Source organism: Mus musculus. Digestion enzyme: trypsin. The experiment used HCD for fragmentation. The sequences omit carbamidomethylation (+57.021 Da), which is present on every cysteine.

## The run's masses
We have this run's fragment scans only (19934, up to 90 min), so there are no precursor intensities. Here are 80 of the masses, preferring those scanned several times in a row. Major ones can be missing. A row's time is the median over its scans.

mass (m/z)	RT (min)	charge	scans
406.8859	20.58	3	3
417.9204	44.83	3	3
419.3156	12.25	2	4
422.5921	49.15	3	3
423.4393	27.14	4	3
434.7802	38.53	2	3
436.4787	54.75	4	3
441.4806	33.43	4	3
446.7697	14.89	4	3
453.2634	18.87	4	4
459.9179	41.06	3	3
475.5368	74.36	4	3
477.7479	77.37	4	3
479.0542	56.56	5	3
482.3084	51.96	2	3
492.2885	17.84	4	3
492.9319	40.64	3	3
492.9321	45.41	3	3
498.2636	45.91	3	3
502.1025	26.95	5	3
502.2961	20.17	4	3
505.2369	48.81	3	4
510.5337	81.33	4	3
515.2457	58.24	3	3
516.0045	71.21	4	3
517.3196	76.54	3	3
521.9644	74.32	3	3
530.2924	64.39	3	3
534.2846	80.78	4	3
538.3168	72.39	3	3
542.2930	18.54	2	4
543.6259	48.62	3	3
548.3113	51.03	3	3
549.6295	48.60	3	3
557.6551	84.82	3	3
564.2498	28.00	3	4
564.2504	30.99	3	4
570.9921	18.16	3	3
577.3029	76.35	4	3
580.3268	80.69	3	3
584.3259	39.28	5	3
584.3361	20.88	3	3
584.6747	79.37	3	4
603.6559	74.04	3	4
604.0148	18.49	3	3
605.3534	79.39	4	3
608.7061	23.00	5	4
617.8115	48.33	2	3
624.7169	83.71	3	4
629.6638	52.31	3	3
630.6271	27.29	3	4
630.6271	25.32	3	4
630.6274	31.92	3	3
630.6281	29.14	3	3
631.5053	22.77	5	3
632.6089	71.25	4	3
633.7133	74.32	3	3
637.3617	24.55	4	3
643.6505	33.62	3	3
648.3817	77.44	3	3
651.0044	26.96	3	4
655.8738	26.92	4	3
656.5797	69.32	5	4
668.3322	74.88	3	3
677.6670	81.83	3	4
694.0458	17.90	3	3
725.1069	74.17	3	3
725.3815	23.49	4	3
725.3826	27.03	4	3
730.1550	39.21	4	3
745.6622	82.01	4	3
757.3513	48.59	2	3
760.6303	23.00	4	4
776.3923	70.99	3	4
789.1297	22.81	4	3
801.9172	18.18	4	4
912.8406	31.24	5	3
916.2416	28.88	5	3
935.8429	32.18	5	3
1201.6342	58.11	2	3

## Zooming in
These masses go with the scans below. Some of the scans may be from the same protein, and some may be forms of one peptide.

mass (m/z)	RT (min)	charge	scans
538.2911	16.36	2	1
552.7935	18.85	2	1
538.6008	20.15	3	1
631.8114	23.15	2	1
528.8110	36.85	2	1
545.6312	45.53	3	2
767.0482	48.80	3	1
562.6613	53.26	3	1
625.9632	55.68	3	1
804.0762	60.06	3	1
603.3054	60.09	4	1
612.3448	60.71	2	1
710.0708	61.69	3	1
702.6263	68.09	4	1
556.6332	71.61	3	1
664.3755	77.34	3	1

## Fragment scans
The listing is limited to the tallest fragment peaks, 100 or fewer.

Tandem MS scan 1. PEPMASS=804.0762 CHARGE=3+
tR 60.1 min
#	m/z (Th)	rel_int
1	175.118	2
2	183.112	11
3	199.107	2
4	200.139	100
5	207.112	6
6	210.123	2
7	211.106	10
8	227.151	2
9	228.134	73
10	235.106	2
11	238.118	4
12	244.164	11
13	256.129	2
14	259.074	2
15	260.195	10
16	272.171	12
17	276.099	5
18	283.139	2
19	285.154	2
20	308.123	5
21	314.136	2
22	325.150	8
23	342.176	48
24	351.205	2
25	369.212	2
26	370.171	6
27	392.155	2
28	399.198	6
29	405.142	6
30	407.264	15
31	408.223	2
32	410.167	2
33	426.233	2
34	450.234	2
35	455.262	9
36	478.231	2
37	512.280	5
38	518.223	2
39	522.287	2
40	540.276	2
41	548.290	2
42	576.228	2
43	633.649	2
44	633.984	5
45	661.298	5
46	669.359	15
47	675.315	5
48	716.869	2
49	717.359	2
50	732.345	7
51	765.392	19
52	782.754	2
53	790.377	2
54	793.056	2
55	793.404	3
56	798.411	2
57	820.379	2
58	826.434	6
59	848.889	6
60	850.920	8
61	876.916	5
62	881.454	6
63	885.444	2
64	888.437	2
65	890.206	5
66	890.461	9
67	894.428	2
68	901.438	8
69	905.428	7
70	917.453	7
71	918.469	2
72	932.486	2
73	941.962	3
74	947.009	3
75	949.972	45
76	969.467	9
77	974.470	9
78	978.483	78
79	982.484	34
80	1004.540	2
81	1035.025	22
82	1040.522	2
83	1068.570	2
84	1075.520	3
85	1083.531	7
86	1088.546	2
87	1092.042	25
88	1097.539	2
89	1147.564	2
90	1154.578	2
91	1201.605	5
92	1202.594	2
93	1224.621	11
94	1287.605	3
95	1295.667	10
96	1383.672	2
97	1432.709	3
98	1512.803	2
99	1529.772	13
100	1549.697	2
Peak annotations: 199.11 is int(PT) | 200.14 is a(2) | 210.12 is b(2)-18 | 211.11 is b(2)-17 | 228.13 is b(2) | 238.12 is int(GPT-18) | 256.13 is int(GPT) | 260.20 is y(2) | 285.15 is int(NLG) | 314.14 is int(PTD) | 325.15 is b(3)-17 | 342.18 is b(3) | 369.21 is int(LGPT) | 370.17 is int(PTGN) | 407.26 is y(3) | 410.17 is int(FDF) | 455.26 is b(4) | 512.28 is b(5) | 522.29 is y(4) | 548.29 is int(PHAK[GG]) | 576.23 is int(PTDFD) | 669.36 is y(5) | 716.87 is y(11)^2 | 765.39 is y(12)^2 | 798.41 is precursor-17^3 | 850.92 is y(14)^2 | 881.45 is b(9) | 885.44 is y(7) | 901.44 is y(15)^2 | 949.97 is y(16)^2 | 969.47 is y(17)-18^2 | 978.48 is b(10) | 982.48 is y(8) | 1035.03 is y(18)^2 | 1083.53 is y(19)-17^2 | 1092.04 is y(19)^2 | 1097.54 is b(11)-18 | 1224.62 is y(9) | 1295.67 is y(10) | 1432.71 is y(11) | 1529.77 is y(12)
Best match: NINLGPTGNPHAK[GG]PTDFDFLK [0.99]

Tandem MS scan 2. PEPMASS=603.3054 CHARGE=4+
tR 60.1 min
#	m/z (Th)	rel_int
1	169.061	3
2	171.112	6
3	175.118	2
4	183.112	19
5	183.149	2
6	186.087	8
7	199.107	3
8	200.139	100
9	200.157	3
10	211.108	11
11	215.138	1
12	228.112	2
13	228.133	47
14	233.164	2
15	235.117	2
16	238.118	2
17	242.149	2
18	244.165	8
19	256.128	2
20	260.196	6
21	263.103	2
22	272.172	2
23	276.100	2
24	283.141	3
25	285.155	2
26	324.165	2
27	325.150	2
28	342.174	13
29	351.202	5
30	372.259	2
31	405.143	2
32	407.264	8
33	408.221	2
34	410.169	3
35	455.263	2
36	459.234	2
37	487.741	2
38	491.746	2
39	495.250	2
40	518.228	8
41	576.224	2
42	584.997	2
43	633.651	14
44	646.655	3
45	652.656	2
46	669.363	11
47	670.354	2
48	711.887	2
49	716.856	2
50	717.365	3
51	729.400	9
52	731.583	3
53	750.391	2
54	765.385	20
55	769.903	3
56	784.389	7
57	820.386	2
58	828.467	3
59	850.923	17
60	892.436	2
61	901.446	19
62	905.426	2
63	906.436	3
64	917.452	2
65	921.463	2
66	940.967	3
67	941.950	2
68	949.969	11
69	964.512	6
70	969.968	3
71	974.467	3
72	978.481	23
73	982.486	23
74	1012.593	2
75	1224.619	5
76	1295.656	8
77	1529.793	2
Same neutral mass as scan 1, in a different charge state and at about the same time. The peaks in common include scan 1's y(9), y(10), y(11)^2, y(12), y(12)^2, y(14)^2, y(15)^2 and y(16)^2.
Peak annotations: 171.11 is int(LG) | 199.11 is int(PT) | 200.14 is a(2) | 211.11 is b(2)-17 | 228.13 is b(2) | 235.12 is int(PH) | 238.12 is int(GPT-18) | 256.13 is int(GPT) | 260.20 is y(2) | 263.10 is int(DF) | 285.16 is int(NLG) | 324.17 is b(3)-18 | 325.15 is b(3)-17 | 342.17 is b(3) | 407.26 is y(3) | 410.17 is int(FDF) | 455.26 is b(4) | 491.75 is y(8)^2 | 495.25 is b(5)-17 | 576.22 is int(PTDFD) | 633.65 is y(16)^3 | 652.66 is y(17)^3 | 669.36 is y(5) | 716.86 is y(11)^2 | 765.39 is y(12)^2 | 784.39 is y(6) | 850.92 is y(14)^2 | 892.44 is y(15)-18^2 | 901.45 is y(15)^2 | 940.97 is y(16)-18^2 | 949.97 is y(16)^2 | 969.97 is y(17)-17^2 | 982.49 is y(8) | 1224.62 is y(9) | 1295.66 is y(10) | 1529.79 is y(12)
Best match: NINLGPTGNPHAK[GG]PTDFDFLK [0.90]

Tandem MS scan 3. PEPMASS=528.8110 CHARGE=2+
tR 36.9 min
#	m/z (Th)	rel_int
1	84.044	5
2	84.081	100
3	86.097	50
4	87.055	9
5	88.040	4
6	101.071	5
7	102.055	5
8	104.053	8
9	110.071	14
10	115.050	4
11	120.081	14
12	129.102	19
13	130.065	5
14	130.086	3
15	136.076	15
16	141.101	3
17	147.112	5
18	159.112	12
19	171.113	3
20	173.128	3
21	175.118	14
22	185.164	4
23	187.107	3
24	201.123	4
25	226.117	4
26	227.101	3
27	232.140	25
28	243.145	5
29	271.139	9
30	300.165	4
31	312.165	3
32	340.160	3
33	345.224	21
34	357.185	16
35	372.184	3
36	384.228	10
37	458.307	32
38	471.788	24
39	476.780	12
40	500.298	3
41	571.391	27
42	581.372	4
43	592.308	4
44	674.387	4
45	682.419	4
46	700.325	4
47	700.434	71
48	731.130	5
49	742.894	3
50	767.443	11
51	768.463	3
Peak annotations: 84.04 is E-18 immonium | 86.10 is L/I immonium | 87.06 is a(1) | 102.06 is E immonium | 171.11 is int(LG) | 175.12 is y(1) | 232.14 is y(2) | 340.16 is b(2)-17 | 345.22 is y(3) | 357.19 is b(2) | 372.18 is int(K[GG]E) | 458.31 is y(4) | 471.79 is y(7)^2 | 571.39 is y(5) | 682.42 is y(6)-18 | 700.43 is y(6)
Best match: NK[GG]EILLGR [0.99]

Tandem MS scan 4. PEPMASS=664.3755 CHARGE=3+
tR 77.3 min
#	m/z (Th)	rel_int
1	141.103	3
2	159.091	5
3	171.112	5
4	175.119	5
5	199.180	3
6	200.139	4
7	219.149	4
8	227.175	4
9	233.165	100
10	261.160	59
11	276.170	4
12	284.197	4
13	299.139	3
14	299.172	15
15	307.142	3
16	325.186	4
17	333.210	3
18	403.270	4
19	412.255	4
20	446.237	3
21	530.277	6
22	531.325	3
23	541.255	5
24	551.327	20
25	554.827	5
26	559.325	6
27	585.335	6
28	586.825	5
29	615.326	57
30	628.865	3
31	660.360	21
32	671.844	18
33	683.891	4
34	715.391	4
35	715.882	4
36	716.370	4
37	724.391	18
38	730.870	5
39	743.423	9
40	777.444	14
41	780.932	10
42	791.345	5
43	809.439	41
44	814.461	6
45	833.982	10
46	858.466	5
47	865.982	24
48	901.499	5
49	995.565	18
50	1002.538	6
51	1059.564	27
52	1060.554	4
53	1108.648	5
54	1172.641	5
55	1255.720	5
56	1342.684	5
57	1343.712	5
Peak annotations: 171.11 is int(LG) | 175.12 is y(1) | 199.18 is int(LL-28) | 200.14 is int(AK) | 227.18 is int(LL) | 233.17 is a(2) | 261.16 is b(2) | 284.20 is int(LLG) | 299.17 is int(GLQ) | 412.26 is int(LGLQ) | 446.24 is int(GLQF) | 530.28 is y(10)^2 | 551.33 is y(5)-64 | 554.83 is y(11)-64^2 | 586.83 is y(11)^2 | 615.33 is y(5) | 660.36 is y(12)^2 | 715.39 is y(13)-18^2 | 715.88 is y(13)-17^2 | 724.39 is y(13)^2 | 743.42 is y(6) | 777.44 is b(15)-17^2 | 780.93 is y(14)^2 | 809.44 is y(15)^2 | 814.46 is y(7) | 833.98 is y(16)-64^2 | 865.98 is y(16)^2 | 901.50 is y(8) | 995.57 is y(10)-64 | 1002.54 is y(9) | 1059.56 is y(10) | 1108.65 is y(11)-64 | 1172.64 is y(11) | 1255.72 is y(12)-64
Best match: FLLGLQFLGTSAKPPM[Oxidation]VR [0.99]

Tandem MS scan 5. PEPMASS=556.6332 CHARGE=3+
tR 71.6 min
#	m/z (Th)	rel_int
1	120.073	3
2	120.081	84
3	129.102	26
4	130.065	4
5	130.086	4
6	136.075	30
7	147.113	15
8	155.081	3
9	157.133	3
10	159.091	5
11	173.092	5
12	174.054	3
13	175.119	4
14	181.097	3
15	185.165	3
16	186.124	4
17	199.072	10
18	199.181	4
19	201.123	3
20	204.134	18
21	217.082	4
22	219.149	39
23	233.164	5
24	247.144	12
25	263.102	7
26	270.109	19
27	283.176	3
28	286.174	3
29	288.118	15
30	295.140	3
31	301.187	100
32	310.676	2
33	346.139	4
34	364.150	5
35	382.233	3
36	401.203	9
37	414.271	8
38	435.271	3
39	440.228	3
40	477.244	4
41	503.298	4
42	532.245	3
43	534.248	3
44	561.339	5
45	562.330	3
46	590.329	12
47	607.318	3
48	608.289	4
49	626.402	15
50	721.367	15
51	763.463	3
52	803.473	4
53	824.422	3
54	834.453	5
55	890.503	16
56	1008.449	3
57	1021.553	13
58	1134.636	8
Peak annotations: 120.08 is F immonium | 129.10 is y(1)-18 | 130.09 is y(1)-17 | 147.11 is y(1) | 155.08 is int(PG) | 173.09 is int(TA) | 186.12 is y(2)-18 | 199.07 is int(DT-18) | 204.13 is y(2) | 217.08 is int(DT) | 219.15 is a(2) | 247.14 is b(2) | 263.10 is int(FD) | 270.11 is int(DTA-18) | 283.18 is y(3)-18 | 286.17 is int(TAL) | 288.12 is int(DTA) | 301.19 is y(3) | 346.14 is int(FDT-18) | 364.15 is int(FDT) | 401.20 is int(DTAL) | 414.27 is y(4) | 477.24 is int(SK[GG]F) | 503.30 is int(K[GG]FI) | 534.25 is b(5) | 561.34 is y(5) | 590.33 is int(SK[GG]FI) | 608.29 is int(MSK[GG]F) | 803.47 is y(6) | 890.50 is y(7) | 1021.55 is y(8) | 1134.64 is y(9)
Best match: VFDTALMSK[GG]FIPGK [0.99]

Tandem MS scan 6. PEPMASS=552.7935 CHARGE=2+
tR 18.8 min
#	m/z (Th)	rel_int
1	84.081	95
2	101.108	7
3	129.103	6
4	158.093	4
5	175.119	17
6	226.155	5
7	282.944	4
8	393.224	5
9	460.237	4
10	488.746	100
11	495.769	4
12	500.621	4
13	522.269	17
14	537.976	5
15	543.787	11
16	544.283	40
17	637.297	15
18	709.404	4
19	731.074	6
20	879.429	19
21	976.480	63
Peak annotations: 84.08 is K-17 immonium | 101.11 is a(1) | 158.09 is y(1)-17 | 175.12 is y(1) | 226.16 is b(2) | 393.22 is y(3) | 488.75 is y(7)^2 | 522.27 is y(4) | 543.79 is precursor-18^2 | 544.28 is precursor-17^2 | 637.30 is y(5) | 879.43 is y(6) | 976.48 is y(7)
Best match: KPK[GG]DEAFR [0.99]

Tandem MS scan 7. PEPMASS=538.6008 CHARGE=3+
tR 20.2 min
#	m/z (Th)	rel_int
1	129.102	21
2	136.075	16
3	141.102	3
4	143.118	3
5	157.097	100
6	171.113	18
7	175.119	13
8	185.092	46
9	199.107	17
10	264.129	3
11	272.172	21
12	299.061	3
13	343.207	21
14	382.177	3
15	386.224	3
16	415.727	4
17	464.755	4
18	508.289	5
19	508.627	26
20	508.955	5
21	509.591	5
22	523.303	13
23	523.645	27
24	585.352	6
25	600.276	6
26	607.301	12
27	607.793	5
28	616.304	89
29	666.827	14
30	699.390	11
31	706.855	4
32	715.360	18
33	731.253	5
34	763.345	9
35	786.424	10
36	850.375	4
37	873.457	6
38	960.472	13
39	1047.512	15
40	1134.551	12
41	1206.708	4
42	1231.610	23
Peak annotations: 157.10 is a(2) | 171.11 is int(PT-28) | 175.12 is y(1) | 185.09 is b(2) | 199.11 is int(PT) | 272.17 is y(2) | 343.21 is y(3) | 509.59 is y(14)^3 | 585.35 is y(4) | 607.30 is y(11)-18^2 | 607.79 is y(11)-17^2 | 616.30 is y(11)^2 | 666.83 is y(12)^2 | 699.39 is y(5) | 706.86 is y(13)-17^2 | 715.36 is y(13)^2 | 786.42 is y(6) | 873.46 is y(7) | 960.47 is y(8) | 1047.51 is y(9) | 1134.55 is y(10) | 1231.61 is y(11)
Best match: SPPTPSSSSSNK[GG]APR [0.99]

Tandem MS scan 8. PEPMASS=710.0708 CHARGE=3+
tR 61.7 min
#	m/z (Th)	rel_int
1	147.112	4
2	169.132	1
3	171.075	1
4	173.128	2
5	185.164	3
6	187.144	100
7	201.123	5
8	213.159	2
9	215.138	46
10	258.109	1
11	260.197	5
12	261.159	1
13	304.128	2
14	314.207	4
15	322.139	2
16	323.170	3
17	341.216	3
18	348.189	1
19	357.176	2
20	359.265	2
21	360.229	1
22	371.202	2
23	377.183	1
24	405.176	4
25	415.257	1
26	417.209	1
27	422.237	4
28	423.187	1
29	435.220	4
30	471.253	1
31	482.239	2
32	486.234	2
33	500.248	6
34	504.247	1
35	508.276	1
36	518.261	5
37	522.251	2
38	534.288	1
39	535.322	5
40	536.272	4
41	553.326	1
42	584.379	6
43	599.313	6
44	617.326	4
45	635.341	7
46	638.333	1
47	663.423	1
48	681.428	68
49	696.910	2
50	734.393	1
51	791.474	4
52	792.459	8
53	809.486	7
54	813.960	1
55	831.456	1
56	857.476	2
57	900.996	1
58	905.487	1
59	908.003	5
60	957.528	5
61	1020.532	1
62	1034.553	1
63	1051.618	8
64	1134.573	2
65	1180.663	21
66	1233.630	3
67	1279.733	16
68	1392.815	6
Peak annotations: 147.11 is y(1) | 173.13 is int(VT-28) | 185.16 is int(LV-28) | 187.14 is a(2) | 201.12 is int(VT) | 213.16 is int(LV) | 215.14 is b(2) | 260.20 is y(2) | 261.16 is int(FL) | 304.13 is int(SSF-18) | 314.21 is b(3) | 322.14 is int(SSF) | 323.17 is int(QPP) | 341.22 is y(6)^2 | 348.19 is int(SFL) | 359.27 is y(3) | 360.23 is int(FLV) | 371.20 is int(K[GG]Q) | 415.26 is b(4) | 422.24 is int(PPQV) | 423.19 is int(TSSF) | 435.22 is int(SSFL) | 471.25 is int(VEK[GG]) | 500.25 is int(EK[GG]Q) | 535.32 is int(PPQVL) | 584.38 is y(5) | 599.31 is int(VEK[GG]Q) | 681.43 is y(6) | 696.91 is y(11)^2 | 792.46 is y(7)-17 | 809.49 is y(7) | 813.96 is y(13)^2 | 831.46 is b(8)-18 | 857.48 is y(14)^2 | 908.00 is y(15)^2 | 957.53 is y(16)^2 | 1051.62 is y(8) | 1180.66 is y(9) | 1279.73 is y(10) | 1392.82 is y(11)
Best match: TLVTSSFLVEK[GG]QPPQVLK [0.99]

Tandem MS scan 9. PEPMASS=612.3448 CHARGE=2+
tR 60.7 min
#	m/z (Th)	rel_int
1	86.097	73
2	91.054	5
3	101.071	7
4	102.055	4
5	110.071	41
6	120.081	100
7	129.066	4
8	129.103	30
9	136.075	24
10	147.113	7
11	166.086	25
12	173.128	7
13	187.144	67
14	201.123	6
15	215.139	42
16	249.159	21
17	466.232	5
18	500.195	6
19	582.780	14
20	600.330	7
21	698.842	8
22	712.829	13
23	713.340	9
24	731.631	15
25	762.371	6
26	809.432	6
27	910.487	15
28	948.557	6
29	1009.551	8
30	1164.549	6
Peak annotations: 86.10 is L/I immonium | 102.06 is E immonium | 120.08 is F immonium | 129.10 is y(1)-18 | 147.11 is y(1) | 173.13 is int(VT-28) | 187.14 is a(2) | 201.12 is int(VT) | 215.14 is b(2) | 809.43 is y(7) | 910.49 is y(8) | 1009.55 is y(9)
Best match: TLVTSSFLVEK [0.75]

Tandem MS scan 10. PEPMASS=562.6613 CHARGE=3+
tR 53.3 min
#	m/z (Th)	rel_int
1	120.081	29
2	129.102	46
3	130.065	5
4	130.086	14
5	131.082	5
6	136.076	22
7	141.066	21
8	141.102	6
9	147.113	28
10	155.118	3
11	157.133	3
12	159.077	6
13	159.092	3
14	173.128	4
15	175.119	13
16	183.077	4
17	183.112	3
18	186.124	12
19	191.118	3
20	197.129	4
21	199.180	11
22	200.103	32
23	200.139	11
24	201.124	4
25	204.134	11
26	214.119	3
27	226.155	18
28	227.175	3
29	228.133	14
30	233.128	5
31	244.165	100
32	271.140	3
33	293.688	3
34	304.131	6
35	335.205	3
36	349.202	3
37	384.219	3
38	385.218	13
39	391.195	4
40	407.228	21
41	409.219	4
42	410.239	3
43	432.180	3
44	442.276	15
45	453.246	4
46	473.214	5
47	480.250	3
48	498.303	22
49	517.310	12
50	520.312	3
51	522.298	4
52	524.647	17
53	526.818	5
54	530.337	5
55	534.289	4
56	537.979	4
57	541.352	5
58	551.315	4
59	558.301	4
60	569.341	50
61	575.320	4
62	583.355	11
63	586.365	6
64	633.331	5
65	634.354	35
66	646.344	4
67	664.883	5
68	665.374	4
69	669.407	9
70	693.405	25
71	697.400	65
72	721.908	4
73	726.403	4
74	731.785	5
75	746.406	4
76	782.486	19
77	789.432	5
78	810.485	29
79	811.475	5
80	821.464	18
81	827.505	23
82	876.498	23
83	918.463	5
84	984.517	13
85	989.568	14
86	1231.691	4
Peak annotations: 129.10 is y(1)-18 | 130.09 is y(1)-17 | 136.08 is Y immonium | 147.11 is y(1) | 200.10 is int(AQ) | 200.14 is int(NL-28) | 226.16 is y(2)-18 | 228.13 is int(NL) | 244.17 is y(2) | 349.20 is b(6)^2 | 385.22 is b(3) | 391.20 is int(NLY) | 407.23 is y(3) | 498.30 is b(4) | 520.31 is y(4) | 526.82 is b(8)^2 | 569.34 is b(5) | 575.32 is b(9)-17^2 | 583.36 is int(LK[GG]NL) | 633.33 is int(K[GG]NLY) | 634.35 is y(5) | 669.41 is a(6) | 697.40 is b(6) | 721.91 is b(11)^2 | 782.49 is a(7) | 810.49 is b(7) | 876.50 is y(6) | 989.57 is y(7)
Best match: IRDLAQLK[GG]NLYPK [0.99]

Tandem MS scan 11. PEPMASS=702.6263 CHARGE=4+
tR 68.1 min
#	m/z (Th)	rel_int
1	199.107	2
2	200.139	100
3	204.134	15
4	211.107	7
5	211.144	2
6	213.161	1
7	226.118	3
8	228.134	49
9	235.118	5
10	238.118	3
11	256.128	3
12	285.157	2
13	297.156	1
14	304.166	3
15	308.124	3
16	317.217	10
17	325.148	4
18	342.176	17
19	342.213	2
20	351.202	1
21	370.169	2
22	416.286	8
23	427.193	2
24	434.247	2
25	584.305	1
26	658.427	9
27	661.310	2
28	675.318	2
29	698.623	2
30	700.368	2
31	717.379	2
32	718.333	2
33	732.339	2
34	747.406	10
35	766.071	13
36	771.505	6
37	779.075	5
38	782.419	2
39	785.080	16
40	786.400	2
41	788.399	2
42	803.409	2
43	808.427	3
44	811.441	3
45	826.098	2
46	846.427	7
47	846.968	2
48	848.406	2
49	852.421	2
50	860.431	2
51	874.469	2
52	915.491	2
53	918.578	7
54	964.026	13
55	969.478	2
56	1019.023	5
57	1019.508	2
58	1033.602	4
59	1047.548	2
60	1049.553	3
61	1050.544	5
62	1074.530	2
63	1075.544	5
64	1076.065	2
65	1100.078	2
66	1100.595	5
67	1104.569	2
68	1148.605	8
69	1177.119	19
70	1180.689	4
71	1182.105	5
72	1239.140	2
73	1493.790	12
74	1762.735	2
Compared with scan 1, the neutral mass is about 397.27 Da heavier. The peaks in common include scan 1's b(2) and b(3). Moved by the same mass, divided by the ion's charge: scan 1's y(11)^2 to 915.49 (y(15)^2 here), y(12)^2 to 964.03 (y(16)^2 here), y(14)^2 to 1049.55 (y(18)^2 here), y(15)^2 to 1100.08 (y(19)^2 here), y(16)^2 to 1148.61 (y(20)^2 here).
Peak annotations: 199.11 is int(PT) | 200.14 is a(2) | 204.13 is y(2) | 211.11 is b(2)-17 | 213.16 is int(VI) | 228.13 is b(2) | 235.12 is int(PH) | 238.12 is int(GPT-18) | 256.13 is int(GPT) | 285.16 is int(NLG) | 317.22 is y(3) | 325.15 is b(3)-17 | 342.18 is b(3) | 342.21 is int(K[GG]V) | 370.17 is int(PTGN) | 416.29 is y(4) | 434.25 is int(PHAK) | 658.43 is y(5) | 747.41 is y(12)^2 | 766.07 is y(20)^3 | 771.51 is y(6) | 785.08 is y(21)^3 | 811.44 is y(13)^2 | 846.97 is y(14)^2 | 915.49 is y(15)^2 | 918.58 is y(7) | 964.03 is y(16)^2 | 1033.60 is y(8) | 1049.55 is y(18)^2 | 1075.54 is b(20)^2 | 1100.08 is y(19)^2 | 1148.61 is y(20)^2 | 1177.12 is y(21)^2 | 1493.79 is y(12)
Best match: NINLGPTGNPHAKPTDFDFLK[GG]VIGK [0.99]

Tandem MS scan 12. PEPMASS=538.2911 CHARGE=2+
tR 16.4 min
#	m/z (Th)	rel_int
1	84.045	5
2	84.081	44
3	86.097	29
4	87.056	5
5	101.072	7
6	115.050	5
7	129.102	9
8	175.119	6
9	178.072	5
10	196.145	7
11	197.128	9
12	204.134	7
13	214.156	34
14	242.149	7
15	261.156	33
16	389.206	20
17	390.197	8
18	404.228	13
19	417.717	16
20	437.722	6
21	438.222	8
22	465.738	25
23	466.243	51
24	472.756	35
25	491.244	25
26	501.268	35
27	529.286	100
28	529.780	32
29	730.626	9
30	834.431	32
Peak annotations: 84.05 is E-18 immonium | 84.08 is K-17 immonium | 86.10 is L/I immonium | 87.06 is int(GG-28) | 101.07 is a(1) | 115.05 is int(GG) | 129.10 is y(1)-18 | 204.13 is y(2) | 214.16 is a(2) | 242.15 is b(2) | 261.16 is y(3) | 390.20 is y(4) | 417.72 is y(7)^2 | 491.24 is y(5) | 529.29 is precursor-18^2 | 529.78 is precursor-17^2 | 834.43 is y(7)
Best match: QITK[GG]TEGGK [0.99]

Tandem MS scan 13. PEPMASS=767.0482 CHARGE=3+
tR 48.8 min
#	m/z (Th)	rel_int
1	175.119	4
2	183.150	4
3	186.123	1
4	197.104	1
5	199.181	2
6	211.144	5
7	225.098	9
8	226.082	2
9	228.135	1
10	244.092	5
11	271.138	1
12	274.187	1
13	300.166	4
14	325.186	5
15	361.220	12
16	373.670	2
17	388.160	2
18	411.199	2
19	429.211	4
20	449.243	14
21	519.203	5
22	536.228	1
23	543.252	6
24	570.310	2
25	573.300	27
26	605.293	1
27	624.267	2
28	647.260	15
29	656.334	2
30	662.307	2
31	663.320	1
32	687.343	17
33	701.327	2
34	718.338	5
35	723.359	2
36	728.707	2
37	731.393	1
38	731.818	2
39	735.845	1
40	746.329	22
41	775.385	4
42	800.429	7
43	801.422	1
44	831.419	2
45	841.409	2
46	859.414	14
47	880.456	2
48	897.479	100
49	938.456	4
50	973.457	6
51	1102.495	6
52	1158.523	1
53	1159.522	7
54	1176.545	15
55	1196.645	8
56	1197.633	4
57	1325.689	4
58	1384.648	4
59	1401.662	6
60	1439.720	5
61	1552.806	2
Peak annotations: 175.12 is y(1) | 183.15 is int(PL-28) | 197.10 is a(2) | 211.14 is int(PL) | 225.10 is b(2) | 226.08 is int(NE-18) | 228.14 is int(QV) | 244.09 is int(NE) | 274.19 is y(2) | 300.17 is int(GK[GG]) | 325.19 is int(PLN) | 361.22 is y(3) | 373.67 is b(6)^2 | 388.16 is b(3) | 411.20 is int(EGK[GG]-18) | 429.21 is int(EGK[GG]) | 449.24 is y(8)^2 | 519.20 is b(4) | 543.25 is int(NEGK[GG]) | 570.31 is y(9)^2 | 573.30 is y(5) | 647.26 is b(5) | 687.34 is y(6) | 701.33 is b(11)^2 | 718.34 is a(6) | 746.33 is b(6) | 800.43 is y(7) | 831.42 is a(7) | 841.41 is b(7)-18 | 859.41 is b(7) | 880.46 is y(8)-17 | 897.48 is y(8) | 973.46 is b(8) | 1102.50 is b(9) | 1159.52 is b(10) | 1196.65 is y(10) | 1325.69 is y(11) | 1384.65 is b(11)-17 | 1401.66 is b(11) | 1439.72 is y(12) | 1552.81 is y(13)
Best match: HSYMQVINEGK[GG]PLNPDSVR selected as M+1 [0.99]

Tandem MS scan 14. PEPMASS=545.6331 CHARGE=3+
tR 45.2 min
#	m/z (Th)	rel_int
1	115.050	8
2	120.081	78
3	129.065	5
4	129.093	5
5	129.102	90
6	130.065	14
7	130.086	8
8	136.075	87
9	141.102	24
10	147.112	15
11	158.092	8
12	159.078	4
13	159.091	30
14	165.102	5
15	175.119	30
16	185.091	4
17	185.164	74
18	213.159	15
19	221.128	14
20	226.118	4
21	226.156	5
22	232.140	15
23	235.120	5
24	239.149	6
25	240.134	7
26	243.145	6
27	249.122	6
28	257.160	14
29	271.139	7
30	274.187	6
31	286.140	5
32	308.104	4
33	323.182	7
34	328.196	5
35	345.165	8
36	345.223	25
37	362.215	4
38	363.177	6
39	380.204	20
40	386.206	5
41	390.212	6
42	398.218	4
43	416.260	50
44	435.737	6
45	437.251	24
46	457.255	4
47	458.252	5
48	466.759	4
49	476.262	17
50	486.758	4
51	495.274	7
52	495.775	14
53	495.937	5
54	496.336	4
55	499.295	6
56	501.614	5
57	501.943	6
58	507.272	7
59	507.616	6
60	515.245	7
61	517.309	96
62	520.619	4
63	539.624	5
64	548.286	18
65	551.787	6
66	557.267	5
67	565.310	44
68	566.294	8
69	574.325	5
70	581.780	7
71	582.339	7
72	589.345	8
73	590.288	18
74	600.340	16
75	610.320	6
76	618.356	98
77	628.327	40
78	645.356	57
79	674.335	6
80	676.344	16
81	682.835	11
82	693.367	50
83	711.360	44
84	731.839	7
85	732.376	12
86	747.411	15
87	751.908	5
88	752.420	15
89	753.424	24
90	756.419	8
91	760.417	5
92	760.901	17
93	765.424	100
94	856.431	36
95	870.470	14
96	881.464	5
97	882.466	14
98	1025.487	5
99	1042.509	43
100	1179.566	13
Peak annotations: 120.08 is b(2)-18^2 | 158.09 is y(1)-17 | 175.12 is y(1) | 185.09 is b(3)-17^2 | 232.14 is y(2) | 239.15 is b(2)-18 | 240.13 is b(2)-17 | 249.12 is b(4)-18^2 | 257.16 is b(2) | 328.20 is y(3)-17 | 345.22 is y(3) | 362.22 is int(K[GG]F-28) | 386.21 is b(3) | 390.21 is int(K[GG]F) | 416.26 is y(4) | 435.74 is b(6)^2 | 495.27 is y(8)-18^2 | 495.78 is y(8)-17^2 | 499.30 is y(5)-18 | 515.25 is b(4) | 517.31 is y(5) | 539.62 is precursor-18^3 | 600.34 is y(6)-18 | 610.32 is b(9)^2 | 618.36 is y(6) | 628.33 is b(5) | 693.37 is b(11)-18^2 | 747.41 is y(7)-18 | 765.42 is y(7) | 870.47 is b(6)
Best match: KQEELK[GG]FTTALGR [0.99]

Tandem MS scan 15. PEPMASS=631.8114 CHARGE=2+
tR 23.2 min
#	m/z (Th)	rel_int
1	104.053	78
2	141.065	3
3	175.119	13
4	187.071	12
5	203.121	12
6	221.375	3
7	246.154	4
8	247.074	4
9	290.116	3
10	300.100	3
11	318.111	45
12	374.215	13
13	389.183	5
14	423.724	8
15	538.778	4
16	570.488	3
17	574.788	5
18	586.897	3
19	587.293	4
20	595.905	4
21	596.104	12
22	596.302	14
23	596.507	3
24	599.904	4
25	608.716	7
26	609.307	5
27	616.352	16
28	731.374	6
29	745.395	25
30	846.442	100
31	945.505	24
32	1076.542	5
Peak annotations: 104.05 is M immonium | 175.12 is y(1) | 187.07 is b(2) | 246.15 is y(2) | 247.07 is int(DM) | 290.12 is a(3) | 300.10 is b(3)-18 | 318.11 is b(3) | 374.22 is y(3) | 423.72 is y(6)^2 | 538.78 is y(8)^2 | 616.35 is y(4) | 745.40 is y(5) | 846.44 is y(6) | 945.51 is y(7) | 1076.54 is y(8)
Best match: ADMVTEK[GG]QAR [0.99]

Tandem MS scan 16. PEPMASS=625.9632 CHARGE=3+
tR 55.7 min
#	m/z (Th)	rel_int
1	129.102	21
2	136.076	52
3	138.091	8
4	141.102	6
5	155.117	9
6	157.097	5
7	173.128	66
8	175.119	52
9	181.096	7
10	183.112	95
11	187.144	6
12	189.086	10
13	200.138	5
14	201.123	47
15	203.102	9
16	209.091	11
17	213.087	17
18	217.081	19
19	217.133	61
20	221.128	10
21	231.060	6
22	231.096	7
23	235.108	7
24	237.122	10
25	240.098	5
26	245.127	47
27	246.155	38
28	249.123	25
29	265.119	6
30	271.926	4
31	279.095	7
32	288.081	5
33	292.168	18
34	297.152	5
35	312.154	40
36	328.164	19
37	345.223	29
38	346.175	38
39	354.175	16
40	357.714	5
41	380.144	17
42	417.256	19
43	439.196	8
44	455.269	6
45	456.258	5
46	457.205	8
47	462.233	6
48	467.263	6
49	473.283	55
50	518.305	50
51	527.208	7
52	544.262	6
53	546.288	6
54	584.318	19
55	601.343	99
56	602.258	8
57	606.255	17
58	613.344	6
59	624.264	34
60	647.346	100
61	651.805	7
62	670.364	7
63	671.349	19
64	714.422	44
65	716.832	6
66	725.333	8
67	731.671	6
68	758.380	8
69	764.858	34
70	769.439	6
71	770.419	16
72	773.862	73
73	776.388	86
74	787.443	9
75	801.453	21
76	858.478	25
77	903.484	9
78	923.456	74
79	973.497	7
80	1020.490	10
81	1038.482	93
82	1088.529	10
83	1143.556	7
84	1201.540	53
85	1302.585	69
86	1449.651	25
Peak annotations: 136.08 is Y immonium | 173.13 is a(2) | 175.12 is y(1) | 183.11 is b(2)-18 | 201.12 is b(2) | 203.10 is int(TE-28) | 213.09 is int(TE-18) | 217.13 is int(PF-28) | 221.13 is int(FT-28) | 231.10 is int(TE) | 237.12 is int(TY-28) | 245.13 is int(PF) | 249.12 is int(FT) | 265.12 is int(TY) | 279.10 is int(YD) | 312.15 is b(3)-18 | 328.16 is int(PFT-18) | 346.18 is int(PFT) | 380.14 is int(TYD) | 417.26 is y(2) | 462.23 is y(6)^2 | 518.31 is y(3) | 624.26 is int(PFTYD) | 647.35 is y(4) | 651.81 is y(9)^2 | 725.33 is y(10)^2 | 758.38 is y(5)-18 | 764.86 is y(11)-18^2 | 773.86 is y(11)^2 | 776.39 is y(5) | 923.46 is y(6) | 1038.48 is y(7) | 1201.54 is y(8) | 1302.59 is y(9) | 1449.65 is y(10)
Best match: VTEPFTYDFEETK[GG]R [0.99]

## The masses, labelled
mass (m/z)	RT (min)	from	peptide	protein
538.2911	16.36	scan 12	QITK[GG]TEGGK	Ifi203
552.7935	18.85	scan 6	KPK[GG]DEAFR	Stat6
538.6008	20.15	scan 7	SPPTPSSSSSNK[GG]APR	Ifi203
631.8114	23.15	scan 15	ADMVTEK[GG]QAR	Stat6
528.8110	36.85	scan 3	NK[GG]EILLGR	Stat6
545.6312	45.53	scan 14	KQEELK[GG]FTTALGR	Stat6
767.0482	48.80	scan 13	HSYMQVINEGK[GG]PLNPDSVR selected as M+1	Ifi203
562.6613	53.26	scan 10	IRDLAQLK[GG]NLYPK	Stat6
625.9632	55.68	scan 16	VTEPFTYDFEETK[GG]R	Ifi203
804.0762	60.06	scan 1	NINLGPTGNPHAK[GG]PTDFDFLK	Sgk3
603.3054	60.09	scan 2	NINLGPTGNPHAK[GG]PTDFDFLK	Sgk3
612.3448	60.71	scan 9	TLVTSSFLVEK (uncertain)	Stat6, if the peptide is right
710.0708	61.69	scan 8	TLVTSSFLVEK[GG]QPPQVLK	Stat6
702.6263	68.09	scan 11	NINLGPTGNPHAKPTDFDFLK[GG]VIGK	Sgk3
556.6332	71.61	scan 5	VFDTALMSK[GG]FIPGK	Ifi203
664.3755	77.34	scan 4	FLLGLQFLGTSAKPPM[Oxidation]VR	Stat6

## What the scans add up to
- Scans 1, 2 and 11: 2 peptides of Serine/threonine-protein kinase Sgk3 (Sgk3, Q9ERE3). These scans cover residues 146-170 of its 496 residues.
- Scans 3, 4, 6, 8, 10, 14 and 15: 7 peptides of Signal transducer and transcription activator 6 (Stat6, P52633). These scans cover residues 124-136, 267-284, 295-322, 503-510 and 606-626 of its 837 residues. Scan 9 may belong here too.
- Scans 5, 7, 12, 13 and 16: 5 peptides of Interferon-activable protein 203 (Ifi203, O35368). These scans cover residues 133-141, 173-187, 213-226, 243-256 and 382-400 of its 408 residues.